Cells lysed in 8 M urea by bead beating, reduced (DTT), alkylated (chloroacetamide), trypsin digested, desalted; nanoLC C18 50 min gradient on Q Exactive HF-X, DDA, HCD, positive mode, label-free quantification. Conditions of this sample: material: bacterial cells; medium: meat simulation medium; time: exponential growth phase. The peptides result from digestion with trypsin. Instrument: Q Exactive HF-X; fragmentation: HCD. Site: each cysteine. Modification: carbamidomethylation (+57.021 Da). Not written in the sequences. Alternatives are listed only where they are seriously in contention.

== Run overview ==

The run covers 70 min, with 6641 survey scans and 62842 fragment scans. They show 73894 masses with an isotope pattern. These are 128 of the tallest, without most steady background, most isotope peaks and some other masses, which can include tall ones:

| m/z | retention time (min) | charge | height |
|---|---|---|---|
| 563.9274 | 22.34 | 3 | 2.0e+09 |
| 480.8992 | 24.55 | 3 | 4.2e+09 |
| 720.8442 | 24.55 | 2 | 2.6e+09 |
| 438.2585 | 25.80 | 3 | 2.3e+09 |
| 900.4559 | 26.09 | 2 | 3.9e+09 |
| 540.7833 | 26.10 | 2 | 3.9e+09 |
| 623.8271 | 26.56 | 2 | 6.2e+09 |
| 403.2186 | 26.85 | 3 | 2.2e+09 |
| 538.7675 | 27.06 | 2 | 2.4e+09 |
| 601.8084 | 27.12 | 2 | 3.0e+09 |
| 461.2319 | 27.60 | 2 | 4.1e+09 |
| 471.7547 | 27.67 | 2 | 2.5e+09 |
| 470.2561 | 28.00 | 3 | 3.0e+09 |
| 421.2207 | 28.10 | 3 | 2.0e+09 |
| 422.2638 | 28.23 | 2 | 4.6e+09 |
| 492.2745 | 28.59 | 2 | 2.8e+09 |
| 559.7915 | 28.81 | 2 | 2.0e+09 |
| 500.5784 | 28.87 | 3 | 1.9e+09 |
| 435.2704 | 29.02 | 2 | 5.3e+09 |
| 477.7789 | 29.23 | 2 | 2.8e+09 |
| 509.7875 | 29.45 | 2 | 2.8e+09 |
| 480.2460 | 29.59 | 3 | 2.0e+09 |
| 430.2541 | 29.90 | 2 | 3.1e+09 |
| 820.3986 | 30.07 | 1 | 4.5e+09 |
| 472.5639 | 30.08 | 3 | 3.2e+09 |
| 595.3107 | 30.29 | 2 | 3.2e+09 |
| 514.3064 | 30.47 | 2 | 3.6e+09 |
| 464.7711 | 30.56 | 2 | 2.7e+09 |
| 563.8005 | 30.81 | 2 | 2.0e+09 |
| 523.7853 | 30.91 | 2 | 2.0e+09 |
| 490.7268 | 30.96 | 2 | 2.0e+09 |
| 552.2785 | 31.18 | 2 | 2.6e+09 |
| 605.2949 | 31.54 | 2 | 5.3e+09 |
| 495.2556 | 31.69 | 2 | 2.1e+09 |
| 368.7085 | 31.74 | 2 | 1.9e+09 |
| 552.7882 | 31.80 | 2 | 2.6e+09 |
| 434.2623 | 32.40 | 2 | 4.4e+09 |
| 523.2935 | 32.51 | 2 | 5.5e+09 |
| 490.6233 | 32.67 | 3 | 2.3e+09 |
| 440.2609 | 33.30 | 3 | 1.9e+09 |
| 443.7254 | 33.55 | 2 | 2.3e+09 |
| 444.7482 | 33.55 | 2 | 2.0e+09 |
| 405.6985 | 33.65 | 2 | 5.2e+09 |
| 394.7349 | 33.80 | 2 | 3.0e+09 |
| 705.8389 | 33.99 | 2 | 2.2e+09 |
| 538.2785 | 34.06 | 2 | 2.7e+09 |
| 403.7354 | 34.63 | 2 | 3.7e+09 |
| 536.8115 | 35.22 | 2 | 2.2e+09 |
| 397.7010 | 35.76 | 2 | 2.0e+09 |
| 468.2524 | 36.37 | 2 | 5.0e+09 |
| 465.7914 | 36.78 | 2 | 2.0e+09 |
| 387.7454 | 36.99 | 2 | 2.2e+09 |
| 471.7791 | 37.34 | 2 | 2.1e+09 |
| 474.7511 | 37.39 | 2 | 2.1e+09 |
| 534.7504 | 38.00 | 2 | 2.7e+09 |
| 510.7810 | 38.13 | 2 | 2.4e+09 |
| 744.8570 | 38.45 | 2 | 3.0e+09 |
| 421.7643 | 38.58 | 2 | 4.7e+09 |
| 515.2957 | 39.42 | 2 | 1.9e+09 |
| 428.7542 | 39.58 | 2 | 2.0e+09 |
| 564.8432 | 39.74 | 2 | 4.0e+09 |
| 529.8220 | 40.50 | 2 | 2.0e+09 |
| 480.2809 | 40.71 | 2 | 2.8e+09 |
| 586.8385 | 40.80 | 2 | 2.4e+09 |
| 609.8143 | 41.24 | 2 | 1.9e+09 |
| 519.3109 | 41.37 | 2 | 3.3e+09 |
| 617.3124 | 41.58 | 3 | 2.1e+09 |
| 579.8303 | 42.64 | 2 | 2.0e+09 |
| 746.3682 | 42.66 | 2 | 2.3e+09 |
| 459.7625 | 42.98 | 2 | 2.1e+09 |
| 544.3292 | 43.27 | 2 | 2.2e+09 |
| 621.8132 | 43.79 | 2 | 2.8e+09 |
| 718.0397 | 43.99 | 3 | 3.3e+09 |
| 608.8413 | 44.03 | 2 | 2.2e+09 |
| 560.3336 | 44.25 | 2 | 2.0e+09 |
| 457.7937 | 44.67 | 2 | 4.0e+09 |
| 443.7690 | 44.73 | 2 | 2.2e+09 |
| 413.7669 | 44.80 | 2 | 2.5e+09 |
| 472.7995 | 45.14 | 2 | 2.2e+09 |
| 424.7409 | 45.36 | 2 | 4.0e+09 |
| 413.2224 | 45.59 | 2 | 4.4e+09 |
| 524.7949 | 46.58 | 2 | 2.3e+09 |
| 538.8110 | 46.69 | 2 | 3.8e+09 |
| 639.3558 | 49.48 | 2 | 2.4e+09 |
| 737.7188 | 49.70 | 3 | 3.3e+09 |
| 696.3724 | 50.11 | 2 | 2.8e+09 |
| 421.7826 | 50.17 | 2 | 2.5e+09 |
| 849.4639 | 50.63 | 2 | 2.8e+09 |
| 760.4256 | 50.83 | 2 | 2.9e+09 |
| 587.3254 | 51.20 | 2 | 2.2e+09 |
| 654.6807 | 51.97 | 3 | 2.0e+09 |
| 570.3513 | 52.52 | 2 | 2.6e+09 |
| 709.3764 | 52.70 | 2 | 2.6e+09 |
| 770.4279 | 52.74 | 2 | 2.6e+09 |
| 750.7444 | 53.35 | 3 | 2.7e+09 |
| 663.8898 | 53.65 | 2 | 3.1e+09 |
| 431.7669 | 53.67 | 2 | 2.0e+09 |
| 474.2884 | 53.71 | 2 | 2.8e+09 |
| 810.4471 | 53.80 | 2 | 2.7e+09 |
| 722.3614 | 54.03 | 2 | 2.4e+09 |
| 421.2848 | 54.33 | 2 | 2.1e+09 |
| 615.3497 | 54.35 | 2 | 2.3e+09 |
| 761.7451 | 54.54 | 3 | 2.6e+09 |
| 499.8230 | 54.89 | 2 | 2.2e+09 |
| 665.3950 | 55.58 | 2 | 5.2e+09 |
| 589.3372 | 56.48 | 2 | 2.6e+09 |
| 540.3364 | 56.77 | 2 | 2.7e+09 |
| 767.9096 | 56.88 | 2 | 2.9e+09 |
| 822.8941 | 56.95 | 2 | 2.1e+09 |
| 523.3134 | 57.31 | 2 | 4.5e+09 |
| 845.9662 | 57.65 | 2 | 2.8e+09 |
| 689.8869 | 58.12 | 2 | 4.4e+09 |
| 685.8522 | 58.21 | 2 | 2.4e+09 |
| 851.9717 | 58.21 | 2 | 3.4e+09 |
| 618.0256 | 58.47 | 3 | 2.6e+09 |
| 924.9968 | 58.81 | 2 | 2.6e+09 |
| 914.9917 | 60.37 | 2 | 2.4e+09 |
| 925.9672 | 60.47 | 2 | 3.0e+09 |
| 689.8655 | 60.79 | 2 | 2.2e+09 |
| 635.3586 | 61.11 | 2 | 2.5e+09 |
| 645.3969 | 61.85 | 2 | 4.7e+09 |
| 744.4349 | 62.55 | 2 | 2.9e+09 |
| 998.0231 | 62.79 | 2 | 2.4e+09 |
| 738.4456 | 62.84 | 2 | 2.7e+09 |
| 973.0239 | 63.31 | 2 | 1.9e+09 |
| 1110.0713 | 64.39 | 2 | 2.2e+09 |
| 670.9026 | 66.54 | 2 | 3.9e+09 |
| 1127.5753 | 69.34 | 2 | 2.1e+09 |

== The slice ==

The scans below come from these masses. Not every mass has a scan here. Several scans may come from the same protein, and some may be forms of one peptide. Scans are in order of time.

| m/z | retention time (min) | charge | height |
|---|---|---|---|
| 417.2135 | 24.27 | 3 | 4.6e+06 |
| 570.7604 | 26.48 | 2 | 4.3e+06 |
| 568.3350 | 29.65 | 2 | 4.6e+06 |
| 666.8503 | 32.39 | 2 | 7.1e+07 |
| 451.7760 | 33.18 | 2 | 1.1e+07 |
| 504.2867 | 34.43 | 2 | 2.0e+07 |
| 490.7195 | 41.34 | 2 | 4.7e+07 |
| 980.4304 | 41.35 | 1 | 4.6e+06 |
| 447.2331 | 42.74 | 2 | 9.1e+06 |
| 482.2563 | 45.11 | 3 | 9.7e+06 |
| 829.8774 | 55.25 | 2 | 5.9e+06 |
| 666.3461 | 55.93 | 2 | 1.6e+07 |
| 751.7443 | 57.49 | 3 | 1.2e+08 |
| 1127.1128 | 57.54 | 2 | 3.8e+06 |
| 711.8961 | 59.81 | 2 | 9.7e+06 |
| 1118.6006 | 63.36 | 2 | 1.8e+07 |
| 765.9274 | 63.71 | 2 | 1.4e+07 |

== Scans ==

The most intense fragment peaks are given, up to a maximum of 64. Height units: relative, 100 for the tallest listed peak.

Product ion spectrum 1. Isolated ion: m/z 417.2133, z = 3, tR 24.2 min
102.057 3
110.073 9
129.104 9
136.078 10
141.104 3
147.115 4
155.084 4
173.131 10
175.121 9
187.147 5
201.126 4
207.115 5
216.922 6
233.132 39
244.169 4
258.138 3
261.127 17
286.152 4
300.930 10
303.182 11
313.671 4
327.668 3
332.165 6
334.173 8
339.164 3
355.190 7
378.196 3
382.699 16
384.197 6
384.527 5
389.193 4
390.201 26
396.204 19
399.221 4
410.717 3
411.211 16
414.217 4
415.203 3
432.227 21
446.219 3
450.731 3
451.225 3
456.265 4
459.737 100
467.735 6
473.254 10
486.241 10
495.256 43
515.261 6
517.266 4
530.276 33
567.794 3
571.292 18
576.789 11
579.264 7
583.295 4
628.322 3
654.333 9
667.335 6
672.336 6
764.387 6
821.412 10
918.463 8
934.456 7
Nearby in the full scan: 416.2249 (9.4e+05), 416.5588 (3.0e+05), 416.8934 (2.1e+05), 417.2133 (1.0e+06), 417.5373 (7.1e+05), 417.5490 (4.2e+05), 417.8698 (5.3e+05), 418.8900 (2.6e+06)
Putative peptide: PYAPGPHGPNSR 0.90
Fragment ions: y1 (175.121), y4 (473.254), y5 (530.276), y6 (667.335), y6^2 (334.173), y7 (764.387), y7^2 (382.699), y8 (821.412), y8^2 (411.211), y9 (918.463), y9^2 (459.737), y10^2 (495.256), y11^2 (576.789), b2 (261.127), b3 (332.165), b5 (486.241), b6 (583.295), b8^2 (389.193), y9-H2O^2 (450.731), y9-NH3^2 (451.225), a2 (233.132), int. PG (155.084), int. PGPHG (446.219), H immonium (110.073), Y immonium (136.078)

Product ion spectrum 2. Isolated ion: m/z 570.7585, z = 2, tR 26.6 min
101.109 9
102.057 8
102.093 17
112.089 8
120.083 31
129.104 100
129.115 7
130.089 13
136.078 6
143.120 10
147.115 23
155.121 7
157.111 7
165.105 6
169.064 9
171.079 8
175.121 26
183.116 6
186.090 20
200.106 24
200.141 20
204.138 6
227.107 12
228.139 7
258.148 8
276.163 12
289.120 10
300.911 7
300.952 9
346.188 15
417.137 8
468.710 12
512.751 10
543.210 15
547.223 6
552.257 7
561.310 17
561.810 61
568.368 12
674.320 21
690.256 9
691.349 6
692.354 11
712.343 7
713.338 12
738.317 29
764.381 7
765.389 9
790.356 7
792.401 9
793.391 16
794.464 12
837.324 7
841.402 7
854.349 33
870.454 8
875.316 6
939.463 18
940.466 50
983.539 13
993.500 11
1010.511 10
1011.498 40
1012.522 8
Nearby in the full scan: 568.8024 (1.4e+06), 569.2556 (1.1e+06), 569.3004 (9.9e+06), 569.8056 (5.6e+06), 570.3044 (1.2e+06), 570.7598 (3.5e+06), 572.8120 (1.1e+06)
Putative peptide: unidentified

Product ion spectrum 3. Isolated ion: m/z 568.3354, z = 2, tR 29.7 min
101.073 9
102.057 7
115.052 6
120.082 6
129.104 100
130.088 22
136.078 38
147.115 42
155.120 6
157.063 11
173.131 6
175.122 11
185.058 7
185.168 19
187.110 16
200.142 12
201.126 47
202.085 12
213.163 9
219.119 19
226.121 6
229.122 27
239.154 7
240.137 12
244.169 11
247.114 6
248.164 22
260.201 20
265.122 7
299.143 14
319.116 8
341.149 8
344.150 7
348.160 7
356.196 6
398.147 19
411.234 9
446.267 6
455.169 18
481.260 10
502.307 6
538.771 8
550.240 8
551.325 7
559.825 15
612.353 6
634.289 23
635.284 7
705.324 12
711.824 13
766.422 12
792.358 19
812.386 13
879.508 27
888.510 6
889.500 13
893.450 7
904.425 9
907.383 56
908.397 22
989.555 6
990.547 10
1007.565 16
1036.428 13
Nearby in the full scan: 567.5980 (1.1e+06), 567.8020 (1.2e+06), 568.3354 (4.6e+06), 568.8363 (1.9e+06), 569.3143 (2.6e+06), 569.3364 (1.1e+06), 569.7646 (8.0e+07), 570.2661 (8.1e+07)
Putative peptide: KQLNQLYTK 0.99
Fragment ions: y1 (147.115), y2 (248.164), y3 (411.234), y6 (766.422), y7 (879.508), y8 (1007.565), b5 (612.353), b7 (888.510), b8 (989.555), y1-H2O (129.104), y1-NH3 (130.088), y8-NH3 (990.547), b2-H2O (239.154), b2-NH3 (240.137), precursor-NH3^2 (559.825), int. QLN (356.196), Q immonium (101.073), Y immonium (136.078)

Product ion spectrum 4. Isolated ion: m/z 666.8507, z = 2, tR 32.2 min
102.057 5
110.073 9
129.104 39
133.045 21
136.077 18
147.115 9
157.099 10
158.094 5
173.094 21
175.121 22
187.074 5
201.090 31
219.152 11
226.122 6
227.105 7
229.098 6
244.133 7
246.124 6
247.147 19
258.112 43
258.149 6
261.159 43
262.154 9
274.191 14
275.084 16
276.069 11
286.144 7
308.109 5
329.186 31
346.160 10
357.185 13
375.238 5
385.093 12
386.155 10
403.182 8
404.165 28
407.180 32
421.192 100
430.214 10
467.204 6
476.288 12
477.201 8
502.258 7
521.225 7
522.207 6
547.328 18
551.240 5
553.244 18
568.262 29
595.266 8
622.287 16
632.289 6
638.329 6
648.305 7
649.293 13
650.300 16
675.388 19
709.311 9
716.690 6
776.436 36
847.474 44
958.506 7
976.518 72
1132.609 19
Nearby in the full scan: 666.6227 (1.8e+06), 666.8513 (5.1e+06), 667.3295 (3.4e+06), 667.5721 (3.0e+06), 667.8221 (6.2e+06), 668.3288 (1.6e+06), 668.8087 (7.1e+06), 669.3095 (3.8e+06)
Putative peptide: AEGVEATQATISR 0.99
Fragment ions: y1 (175.121), y2 (262.154), y3 (375.238), y4 (476.288), y5 (547.328), y6 (675.388), y7 (776.436), y8 (847.474), y9 (976.518), y11 (1132.609), b2 (201.090), b3 (258.112), b4 (357.185), y1-NH3 (158.094), y9-H2O (958.506), a2 (173.094), a4 (329.186), int. EGV (286.144), E immonium (102.057)

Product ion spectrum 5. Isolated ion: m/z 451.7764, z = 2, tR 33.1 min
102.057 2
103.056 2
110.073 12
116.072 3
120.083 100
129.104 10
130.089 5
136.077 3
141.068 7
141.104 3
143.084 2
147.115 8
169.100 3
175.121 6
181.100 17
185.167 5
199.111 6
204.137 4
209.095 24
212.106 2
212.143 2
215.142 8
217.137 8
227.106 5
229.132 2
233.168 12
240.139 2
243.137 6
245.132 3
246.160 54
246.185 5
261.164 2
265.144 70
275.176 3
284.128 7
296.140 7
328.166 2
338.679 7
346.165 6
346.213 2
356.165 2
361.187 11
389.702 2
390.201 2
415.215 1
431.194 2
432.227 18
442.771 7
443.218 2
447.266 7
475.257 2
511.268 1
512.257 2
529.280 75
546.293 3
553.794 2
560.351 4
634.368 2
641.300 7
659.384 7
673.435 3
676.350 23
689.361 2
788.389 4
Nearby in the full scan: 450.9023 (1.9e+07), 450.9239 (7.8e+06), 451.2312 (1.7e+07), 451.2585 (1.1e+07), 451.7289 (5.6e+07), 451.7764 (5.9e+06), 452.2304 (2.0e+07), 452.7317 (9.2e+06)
Putative peptide: QTLITAAGK 0.90
Fragment ions: y1 (147.115), y2 (204.137), y3 (275.176), y4 (346.213), y5 (447.266), y6 (560.351), y7 (673.435), y1-H2O (129.104), y1-NH3 (130.089), b2-H2O (212.106), precursor-H2O^2 (442.771)
Likely also present: EPFPADAR, charge 2, m/z 451.73; its peaks: y1 (175.121), b2 (227.106), y2 (246.160), y3 (361.187), y4 (432.227), y5 (529.280), y6 (676.350)

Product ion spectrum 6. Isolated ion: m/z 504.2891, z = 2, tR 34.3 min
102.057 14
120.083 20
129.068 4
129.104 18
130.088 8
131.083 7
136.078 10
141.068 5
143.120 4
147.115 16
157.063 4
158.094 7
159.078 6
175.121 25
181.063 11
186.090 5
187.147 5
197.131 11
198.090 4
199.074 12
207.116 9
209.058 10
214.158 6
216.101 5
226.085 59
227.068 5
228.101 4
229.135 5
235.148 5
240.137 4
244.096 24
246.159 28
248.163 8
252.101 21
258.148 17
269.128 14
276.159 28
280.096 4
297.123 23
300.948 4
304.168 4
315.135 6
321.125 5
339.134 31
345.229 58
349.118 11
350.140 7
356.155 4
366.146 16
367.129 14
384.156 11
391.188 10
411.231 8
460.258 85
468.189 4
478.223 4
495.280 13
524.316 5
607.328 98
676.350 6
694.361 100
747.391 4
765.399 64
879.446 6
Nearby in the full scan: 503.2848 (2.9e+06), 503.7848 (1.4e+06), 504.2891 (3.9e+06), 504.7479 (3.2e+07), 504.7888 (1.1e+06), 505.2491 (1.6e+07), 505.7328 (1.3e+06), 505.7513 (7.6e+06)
Against scan 3, the neutral mass is about 128.09 Da lighter. Shared peaks include scan 3's y1, y2 and y3.
Putative peptide: QLNQLYTK 0.90
Fragment ions: y1 (147.115), y2 (248.163), y3 (411.231), y4 (524.316), y1-NH3 (130.088), a2 (214.158), precursor-H2O^2 (495.280), Y immonium (136.078)

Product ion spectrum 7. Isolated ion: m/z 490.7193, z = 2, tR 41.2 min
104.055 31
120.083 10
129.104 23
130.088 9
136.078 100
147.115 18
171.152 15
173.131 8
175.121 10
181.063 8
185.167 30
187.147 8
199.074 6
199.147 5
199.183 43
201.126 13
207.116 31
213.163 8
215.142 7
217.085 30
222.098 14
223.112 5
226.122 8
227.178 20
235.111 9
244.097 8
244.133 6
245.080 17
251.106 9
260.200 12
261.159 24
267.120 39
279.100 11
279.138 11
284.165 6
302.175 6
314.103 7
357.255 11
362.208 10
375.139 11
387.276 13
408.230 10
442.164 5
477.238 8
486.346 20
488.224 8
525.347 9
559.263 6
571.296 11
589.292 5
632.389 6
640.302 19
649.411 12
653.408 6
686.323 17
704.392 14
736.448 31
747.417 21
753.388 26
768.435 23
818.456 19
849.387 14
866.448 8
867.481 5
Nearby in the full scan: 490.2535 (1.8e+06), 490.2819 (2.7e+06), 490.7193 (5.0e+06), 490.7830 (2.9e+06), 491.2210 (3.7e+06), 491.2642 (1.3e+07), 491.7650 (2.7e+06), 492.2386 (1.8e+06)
Putative peptide: MYDYFNK 0.99
Fragment ions: y1 (147.115), y2 (261.159), y3 (408.230), y4 (571.296), y5 (686.323), y6 (849.387), y1-H2O (129.104), y1-NH3 (130.088), y2-NH3 (244.133), a2 (267.120), int. YDY (442.164), M immonium (104.055), F immonium (120.083), Y immonium (136.078)
Likely also present: DESYVVIR, charge 2, m/z 490.76; its peaks: y1 (175.121), b2 (245.080), y3 (387.276), y4 (486.346), y5 (649.411), y6 (736.448)

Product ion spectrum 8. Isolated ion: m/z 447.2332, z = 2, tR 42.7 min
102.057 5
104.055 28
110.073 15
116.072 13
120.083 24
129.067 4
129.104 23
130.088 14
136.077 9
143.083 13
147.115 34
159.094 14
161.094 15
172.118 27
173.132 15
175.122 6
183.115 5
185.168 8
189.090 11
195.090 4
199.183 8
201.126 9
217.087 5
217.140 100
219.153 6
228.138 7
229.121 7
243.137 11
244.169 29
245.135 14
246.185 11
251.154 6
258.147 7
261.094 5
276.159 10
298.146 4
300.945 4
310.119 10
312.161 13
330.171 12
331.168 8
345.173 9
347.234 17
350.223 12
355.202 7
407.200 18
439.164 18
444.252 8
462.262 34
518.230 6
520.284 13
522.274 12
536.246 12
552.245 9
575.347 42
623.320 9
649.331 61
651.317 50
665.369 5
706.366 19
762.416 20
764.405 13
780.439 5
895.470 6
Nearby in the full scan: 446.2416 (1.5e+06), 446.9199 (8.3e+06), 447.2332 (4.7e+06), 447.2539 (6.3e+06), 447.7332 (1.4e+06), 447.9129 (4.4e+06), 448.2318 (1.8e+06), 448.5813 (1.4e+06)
Putative peptide: MILEMEK 0.99
Fragment ions: y1 (147.115), y2 (276.159), y3 (407.200), y4 (536.246), y5 (649.331), y6 (762.416), b2 (245.135), y1-H2O (129.104), y1-NH3 (130.088), y2-H2O (258.147), y4-H2O (518.230), a2 (217.140), E immonium (102.057), M immonium (104.055)
Likely also present: VIHGDEILDTVK, charge 3, m/z 446.92; its peaks: y2 (246.185), y3 (347.234), b3 (350.223), y4 (462.262), b5 (522.274), y5 (575.347), b6 (651.317), b7 (764.405)

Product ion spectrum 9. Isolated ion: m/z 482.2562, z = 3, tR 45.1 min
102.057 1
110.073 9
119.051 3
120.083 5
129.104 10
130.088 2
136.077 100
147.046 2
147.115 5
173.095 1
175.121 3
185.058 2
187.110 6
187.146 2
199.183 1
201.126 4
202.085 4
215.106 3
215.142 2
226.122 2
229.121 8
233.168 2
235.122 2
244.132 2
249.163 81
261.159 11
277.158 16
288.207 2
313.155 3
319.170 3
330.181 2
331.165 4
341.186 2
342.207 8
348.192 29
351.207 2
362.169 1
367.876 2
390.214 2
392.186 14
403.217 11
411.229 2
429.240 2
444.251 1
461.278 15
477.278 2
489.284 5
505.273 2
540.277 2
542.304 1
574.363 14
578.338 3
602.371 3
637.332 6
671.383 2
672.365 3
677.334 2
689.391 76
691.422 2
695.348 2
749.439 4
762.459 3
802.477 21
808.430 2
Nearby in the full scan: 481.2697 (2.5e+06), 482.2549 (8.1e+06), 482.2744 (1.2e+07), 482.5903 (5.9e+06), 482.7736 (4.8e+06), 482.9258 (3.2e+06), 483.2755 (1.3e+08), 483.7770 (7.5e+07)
Putative peptide: DDLHTLLPHPMR 0.90
Fragment ions: y1 (175.121), y3 (403.217), y4 (540.277), y5 (637.332), y5^2 (319.170), y9^3 (367.876), b6 (695.348), b7 (808.430), y9-H2O^2 (542.304), b6-H2O (677.334), H immonium (110.073)
Likely also present: DVFLVTNR, charge 2, m/z 482.27; its peaks: b2 (215.106), y3 (390.214), y4 (489.284), y5 (602.371), y6 (749.439)

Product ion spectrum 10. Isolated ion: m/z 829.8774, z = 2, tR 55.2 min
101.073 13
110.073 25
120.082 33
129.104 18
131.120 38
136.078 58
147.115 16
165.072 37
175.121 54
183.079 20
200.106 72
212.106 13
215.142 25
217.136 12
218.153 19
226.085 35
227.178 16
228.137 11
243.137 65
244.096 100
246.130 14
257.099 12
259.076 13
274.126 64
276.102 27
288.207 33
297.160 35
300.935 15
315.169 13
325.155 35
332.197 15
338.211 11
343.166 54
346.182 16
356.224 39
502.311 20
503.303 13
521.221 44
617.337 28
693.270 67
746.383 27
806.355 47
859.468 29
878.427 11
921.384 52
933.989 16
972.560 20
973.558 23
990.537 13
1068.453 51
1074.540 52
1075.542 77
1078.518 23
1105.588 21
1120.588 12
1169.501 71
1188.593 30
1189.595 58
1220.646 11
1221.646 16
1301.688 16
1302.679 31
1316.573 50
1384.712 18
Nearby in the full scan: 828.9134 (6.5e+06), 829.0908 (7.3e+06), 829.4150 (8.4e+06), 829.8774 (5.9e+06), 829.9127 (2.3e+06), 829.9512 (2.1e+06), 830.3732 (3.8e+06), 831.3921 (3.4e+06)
Putative peptide: ENVFTFDIGDACDR 0.90
Fragment ions: y1 (175.121), y4 (521.221), y6 (693.270), y7 (806.355), y8 (921.384), y9 (1068.453), y10 (1169.501), y11 (1316.573), b2 (244.096), b3 (343.166), b2-H2O (226.085), b3-H2O (325.155), a3 (315.169), F immonium (120.082)

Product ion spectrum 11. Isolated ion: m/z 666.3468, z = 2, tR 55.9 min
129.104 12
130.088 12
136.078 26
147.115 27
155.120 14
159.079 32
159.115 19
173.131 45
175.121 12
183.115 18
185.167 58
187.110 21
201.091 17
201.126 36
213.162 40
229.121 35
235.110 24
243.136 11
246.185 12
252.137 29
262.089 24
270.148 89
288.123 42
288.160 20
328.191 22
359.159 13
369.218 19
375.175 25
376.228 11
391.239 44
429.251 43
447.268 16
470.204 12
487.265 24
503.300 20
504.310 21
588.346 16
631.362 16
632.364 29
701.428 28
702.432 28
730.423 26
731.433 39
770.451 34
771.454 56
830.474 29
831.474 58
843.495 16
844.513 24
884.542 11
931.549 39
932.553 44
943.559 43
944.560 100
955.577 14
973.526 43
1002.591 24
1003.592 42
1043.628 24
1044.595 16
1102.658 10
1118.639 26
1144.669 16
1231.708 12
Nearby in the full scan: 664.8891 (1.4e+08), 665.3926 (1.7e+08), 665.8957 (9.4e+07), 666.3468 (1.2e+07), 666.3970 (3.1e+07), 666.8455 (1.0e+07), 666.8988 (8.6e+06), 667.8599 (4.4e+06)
Putative peptide: TGEAPDWALPFK 0.90
Fragment ions: y1 (147.115), y3 (391.239), y8 (973.526), y8^2 (487.265), b2 (159.079), b3 (288.123), b4 (359.159), y1-H2O (129.104), y1-NH3 (130.088)
Likely also present: VSTVLELNDLVK, charge 2, m/z 665.39; its peaks: b2 (187.110), y2 (246.185), b3 (288.160), y5 (588.346), y6 (701.428), y7 (830.474), y8 (943.559)

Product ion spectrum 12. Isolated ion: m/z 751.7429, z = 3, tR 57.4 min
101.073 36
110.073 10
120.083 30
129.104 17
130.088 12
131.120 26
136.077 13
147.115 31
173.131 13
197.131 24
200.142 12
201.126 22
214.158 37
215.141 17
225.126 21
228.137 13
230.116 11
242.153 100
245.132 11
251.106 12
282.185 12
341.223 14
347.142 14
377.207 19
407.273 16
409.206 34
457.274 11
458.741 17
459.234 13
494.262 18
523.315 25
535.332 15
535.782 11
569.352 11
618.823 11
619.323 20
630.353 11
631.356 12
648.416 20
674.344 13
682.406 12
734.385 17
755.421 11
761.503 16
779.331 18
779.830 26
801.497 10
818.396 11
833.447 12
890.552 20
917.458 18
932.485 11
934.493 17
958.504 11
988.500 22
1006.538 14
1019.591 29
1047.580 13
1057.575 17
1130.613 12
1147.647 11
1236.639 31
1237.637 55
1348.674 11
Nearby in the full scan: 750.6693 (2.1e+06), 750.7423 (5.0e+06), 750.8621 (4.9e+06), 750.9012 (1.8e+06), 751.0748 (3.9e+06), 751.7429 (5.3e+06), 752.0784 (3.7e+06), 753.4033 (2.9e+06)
Putative peptide: QIINNHDVATQEELLQFLK 0.99
Fragment ions: y1 (147.115), y3 (407.273), y4 (535.332), y5 (648.416), y6 (761.503), y7 (890.552), y8 (1019.591), y9 (1147.647), y17^2 (1006.538), b2 (242.153), b8 (934.493), y1-H2O (129.104), y1-NH3 (130.088), b2-NH3 (225.126), b7-NH3 (818.396), b7-H2O^2 (409.206), b8-NH3 (917.458), b8-H2O^2 (458.741), b8-NH3^2 (459.234), b9-NH3 (988.500), b9-H2O^2 (494.262), a1 (101.073), a2 (214.158), int. IN-CO (200.142), int. IN (228.137), int. TQ (230.116), int. IIN (341.223), H immonium (110.073), F immonium (120.083)

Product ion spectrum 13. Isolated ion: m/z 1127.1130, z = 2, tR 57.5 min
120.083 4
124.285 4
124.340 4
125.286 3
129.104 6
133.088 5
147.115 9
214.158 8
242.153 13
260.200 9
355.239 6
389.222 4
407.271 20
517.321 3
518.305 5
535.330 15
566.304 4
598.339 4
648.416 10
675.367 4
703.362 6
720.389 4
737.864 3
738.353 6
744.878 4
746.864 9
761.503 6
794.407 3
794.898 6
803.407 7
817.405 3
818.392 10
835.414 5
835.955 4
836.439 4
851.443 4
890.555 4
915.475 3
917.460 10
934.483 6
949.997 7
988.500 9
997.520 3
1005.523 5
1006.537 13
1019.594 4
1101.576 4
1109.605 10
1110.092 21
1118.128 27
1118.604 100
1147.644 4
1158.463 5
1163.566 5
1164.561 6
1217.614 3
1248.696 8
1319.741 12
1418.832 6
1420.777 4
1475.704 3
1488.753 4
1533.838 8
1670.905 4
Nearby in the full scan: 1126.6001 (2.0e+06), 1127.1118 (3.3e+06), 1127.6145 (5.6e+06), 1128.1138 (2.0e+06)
The same neutral mass as scan 12, at another charge and at about the same time. The peaks in common include scan 12's y3, y4, y5, y6, y7, y8, y9 and y17^2.
Putative peptide: QIINNHDVATQEELLQFLK 0.99
Fragment ions: y1 (147.115), y2 (260.200), y3 (407.271), y4 (535.330), y5 (648.416), y6 (761.503), y7 (890.555), y8 (1019.594), y9 (1147.644), y10 (1248.696), y11 (1319.741), y13 (1533.838), y14 (1670.905), y14^2 (835.955), y16^2 (949.997), y17^2 (1006.537), b2 (242.153), b3 (355.239), b6 (720.389), b7 (835.414), b8 (934.483), b9 (1005.523), b13^2 (746.864), b14^2 (803.407), b17^2 (997.520), y1-H2O (129.104), y4-H2O (517.321), y4-NH3 (518.305), b5-NH3 (566.304), b6-NH3 (703.362), b7-H2O (817.405), b7-NH3 (818.392), b8-NH3 (917.460), b9-NH3 (988.500), b11-NH3 (1217.614), b13-NH3 (1475.704), b13-H2O^2 (737.864), b13-NH3^2 (738.353), b14-H2O^2 (794.407), b14-NH3^2 (794.898), b15-NH3^2 (851.443), b16-NH3^2 (915.475), a2 (214.158), precursor-NH3^2 (1118.604), int. LQF (389.222), F immonium (120.083)

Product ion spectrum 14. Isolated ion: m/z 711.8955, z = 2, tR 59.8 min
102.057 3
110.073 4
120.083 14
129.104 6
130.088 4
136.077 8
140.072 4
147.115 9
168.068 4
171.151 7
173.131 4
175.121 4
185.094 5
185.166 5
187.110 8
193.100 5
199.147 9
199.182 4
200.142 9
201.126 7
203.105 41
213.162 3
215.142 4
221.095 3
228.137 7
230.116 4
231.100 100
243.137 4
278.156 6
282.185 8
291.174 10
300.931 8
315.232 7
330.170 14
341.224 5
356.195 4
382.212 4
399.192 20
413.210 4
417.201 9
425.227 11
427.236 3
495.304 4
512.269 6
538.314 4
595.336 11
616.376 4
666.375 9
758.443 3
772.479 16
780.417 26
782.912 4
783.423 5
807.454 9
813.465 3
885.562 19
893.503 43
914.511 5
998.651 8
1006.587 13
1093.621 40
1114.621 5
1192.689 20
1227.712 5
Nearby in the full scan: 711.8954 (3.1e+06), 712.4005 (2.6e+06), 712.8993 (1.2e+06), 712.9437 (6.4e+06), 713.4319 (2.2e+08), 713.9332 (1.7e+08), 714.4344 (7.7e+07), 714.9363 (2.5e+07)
Putative peptide: TEVSILNAGLFMK 0.99
Fragment ions: y1 (147.115), y2 (278.156), y3 (425.227), y4 (538.314), y5 (595.336), y6 (666.375), y7 (780.417), y8 (893.503), y9 (1006.587), y10 (1093.621), y11 (1192.689), b2 (231.100), b3 (330.170), b4 (417.201), y1-H2O (129.104), y1-NH3 (130.088), b4-H2O (399.192), a2 (203.105), int. SI-CO (173.131), int. VS (187.110), int. LN-CO (200.142), int. SI (201.126), int. LN (228.137), int. ILN (341.224), int. LNAG (356.195), E immonium (102.057), F immonium (120.083)

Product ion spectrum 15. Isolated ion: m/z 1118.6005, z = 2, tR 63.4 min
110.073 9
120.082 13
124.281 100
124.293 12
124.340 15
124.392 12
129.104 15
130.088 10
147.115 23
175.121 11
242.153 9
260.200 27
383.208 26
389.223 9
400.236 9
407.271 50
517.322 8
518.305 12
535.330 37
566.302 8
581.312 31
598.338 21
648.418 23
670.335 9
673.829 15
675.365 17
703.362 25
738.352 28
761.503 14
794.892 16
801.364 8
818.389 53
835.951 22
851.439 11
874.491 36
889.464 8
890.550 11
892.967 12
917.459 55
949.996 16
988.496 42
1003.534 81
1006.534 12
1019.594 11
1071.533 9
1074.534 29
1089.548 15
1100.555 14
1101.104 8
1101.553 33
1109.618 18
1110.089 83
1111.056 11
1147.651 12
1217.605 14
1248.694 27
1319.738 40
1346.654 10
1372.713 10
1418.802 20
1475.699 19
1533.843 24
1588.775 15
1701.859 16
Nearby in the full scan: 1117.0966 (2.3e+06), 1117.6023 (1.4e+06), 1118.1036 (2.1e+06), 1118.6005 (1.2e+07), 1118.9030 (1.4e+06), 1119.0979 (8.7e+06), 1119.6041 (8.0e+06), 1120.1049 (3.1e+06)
Against scan 12, the neutral mass is about 17.02 Da lighter. Shared peaks include scan 12's y3, y4, y5, y6, y7, y8, y9 and y17^2. Moved by the same mass: that scan's b8 to 917.459.
Putative peptide: (pyro)-QIINNHDVATQEELLQFLK 0.99
Fragment ions: y1 (147.115), y2 (260.200), y3 (407.271), y4 (535.330), y5 (648.418), y6 (761.503), y7 (890.550), y8 (1019.594), y9 (1147.651), y10 (1248.694), y11 (1319.738), y12 (1418.802), y13 (1533.843), y14^2 (835.951), y15^2 (892.967), y16^2 (949.996), y17^2 (1006.534), b5 (566.302), b6 (703.362), b7 (818.389), b8 (917.459), b9 (988.496), b10 (1089.548), b11 (1217.605), b12 (1346.654), b12^2 (673.829), b13 (1475.699), b13^2 (738.352), b14 (1588.775), b14^2 (794.892), b15 (1701.859), b15^2 (851.439), y1-H2O (129.104), y1-NH3 (130.088), y4-H2O (517.322), y4-NH3 (518.305), b7-NH3 (801.364), b10-H2O (1071.533), a6 (675.365), a8 (889.464), precursor-NH3^2 (1110.089), int. LQ (242.153), int. LQF (389.223), H immonium (110.073), F immonium (120.082)

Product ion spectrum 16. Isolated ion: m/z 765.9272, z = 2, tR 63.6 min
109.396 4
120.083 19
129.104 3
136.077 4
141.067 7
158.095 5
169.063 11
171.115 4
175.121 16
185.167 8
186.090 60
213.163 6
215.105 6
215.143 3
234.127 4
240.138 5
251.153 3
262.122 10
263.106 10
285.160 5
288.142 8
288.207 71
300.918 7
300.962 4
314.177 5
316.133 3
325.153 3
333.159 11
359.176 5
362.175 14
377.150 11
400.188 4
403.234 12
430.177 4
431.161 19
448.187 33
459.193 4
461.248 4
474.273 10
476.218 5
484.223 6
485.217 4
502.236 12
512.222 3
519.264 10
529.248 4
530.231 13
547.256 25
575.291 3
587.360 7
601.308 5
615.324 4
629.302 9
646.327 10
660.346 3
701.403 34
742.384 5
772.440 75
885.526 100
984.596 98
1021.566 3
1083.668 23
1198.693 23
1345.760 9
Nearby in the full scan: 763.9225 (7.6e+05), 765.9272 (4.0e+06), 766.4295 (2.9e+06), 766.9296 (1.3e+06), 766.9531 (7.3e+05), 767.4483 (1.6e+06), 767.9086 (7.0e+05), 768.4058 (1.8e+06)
Putative peptide: ANFDVVLANLADIR 0.98
Fragment ions: y1 (175.121), y2 (288.207), y3 (403.234), y4 (474.273), y5 (587.360), y6 (701.403), y7 (772.440), y8 (885.526), y9 (984.596), y10 (1083.668), y11 (1198.693), y12 (1345.760), b2 (186.090), b3 (333.159), b4 (448.187), b5 (547.256), b6 (646.327), b2-NH3 (169.063), b3-NH3 (316.133), b4-H2O (430.177), b4-NH3 (431.161), b5-H2O (529.248), b5-NH3 (530.231), b6-NH3 (629.302), b7-NH3 (742.384), a2 (158.095), a5 (519.264), int. VL-CO (185.167), int. VL (213.163), int. DV (215.105), int. NF-CO (234.127), int. NF (262.122), int. FD (263.106), int. DVV (314.177), int. FDV (362.175), int. NFD (377.150), int. FDVV (461.248), int. NFDV (476.218), F immonium (120.083)

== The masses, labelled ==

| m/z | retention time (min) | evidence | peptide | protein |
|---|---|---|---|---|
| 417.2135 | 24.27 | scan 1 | PYAPGPHGPNSR | - |
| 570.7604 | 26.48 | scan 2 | not assigned | - |
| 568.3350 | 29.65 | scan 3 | KQLNQLYTK | Metallophosphoesterase (A0AAW9JTN0) |
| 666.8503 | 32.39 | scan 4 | AEGVEATQATISR | argR |
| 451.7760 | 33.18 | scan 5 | QTLITAAGK | Metallophosphoesterase (A0AAW9JTN0) |
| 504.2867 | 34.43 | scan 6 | QLNQLYTK | Metallophosphoesterase (A0AAW9JTN0) |
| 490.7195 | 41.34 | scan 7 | MYDYFNK | argR |
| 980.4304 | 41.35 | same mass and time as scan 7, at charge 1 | MYDYFNK | argR |
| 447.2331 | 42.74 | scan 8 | MILEMEK | Metallophosphoesterase (A0AAW9JTN0) |
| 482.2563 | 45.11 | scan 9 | DDLHTLLPHPMR | Metallophosphoesterase (A0AAW9JTN0) |
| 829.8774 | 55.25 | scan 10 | ENVFTFDIGDACDR | Metallophosphoesterase (A0AAW9JTN0) |
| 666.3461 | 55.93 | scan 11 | TGEAPDWALPFK | Metallophosphoesterase (A0AAW9JTN0) |
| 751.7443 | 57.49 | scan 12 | QIINNHDVATQEELLQFLK | argR |
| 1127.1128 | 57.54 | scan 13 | QIINNHDVATQEELLQFLK | argR |
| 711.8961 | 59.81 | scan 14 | TEVSILNAGLFMK | Metallophosphoesterase (A0AAW9JTN0) |
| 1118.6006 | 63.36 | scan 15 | (pyro)-QIINNHDVATQEELLQFLK | argR |
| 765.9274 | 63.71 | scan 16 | ANFDVVLANLADIR | Metallophosphoesterase (A0AAW9JTN0) |

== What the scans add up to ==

- Scans 3, 5, 6, 8, 9, 10, 11, 14 and 16: 9 peptides of Metallophosphoesterase (RAK27_00075, A0AAW9JTN0). These scans cover residues 38-51, 89-123, 215-223, 311-323, 333-344 and 358-364 of its 460 residues.
- Scans 4, 7, 12, 13 and 15: 3 peptides of Arginine repressor (argR, A0AAW9K2H4). These scans cover residues 12-43 and 141-147 of its 151 residues.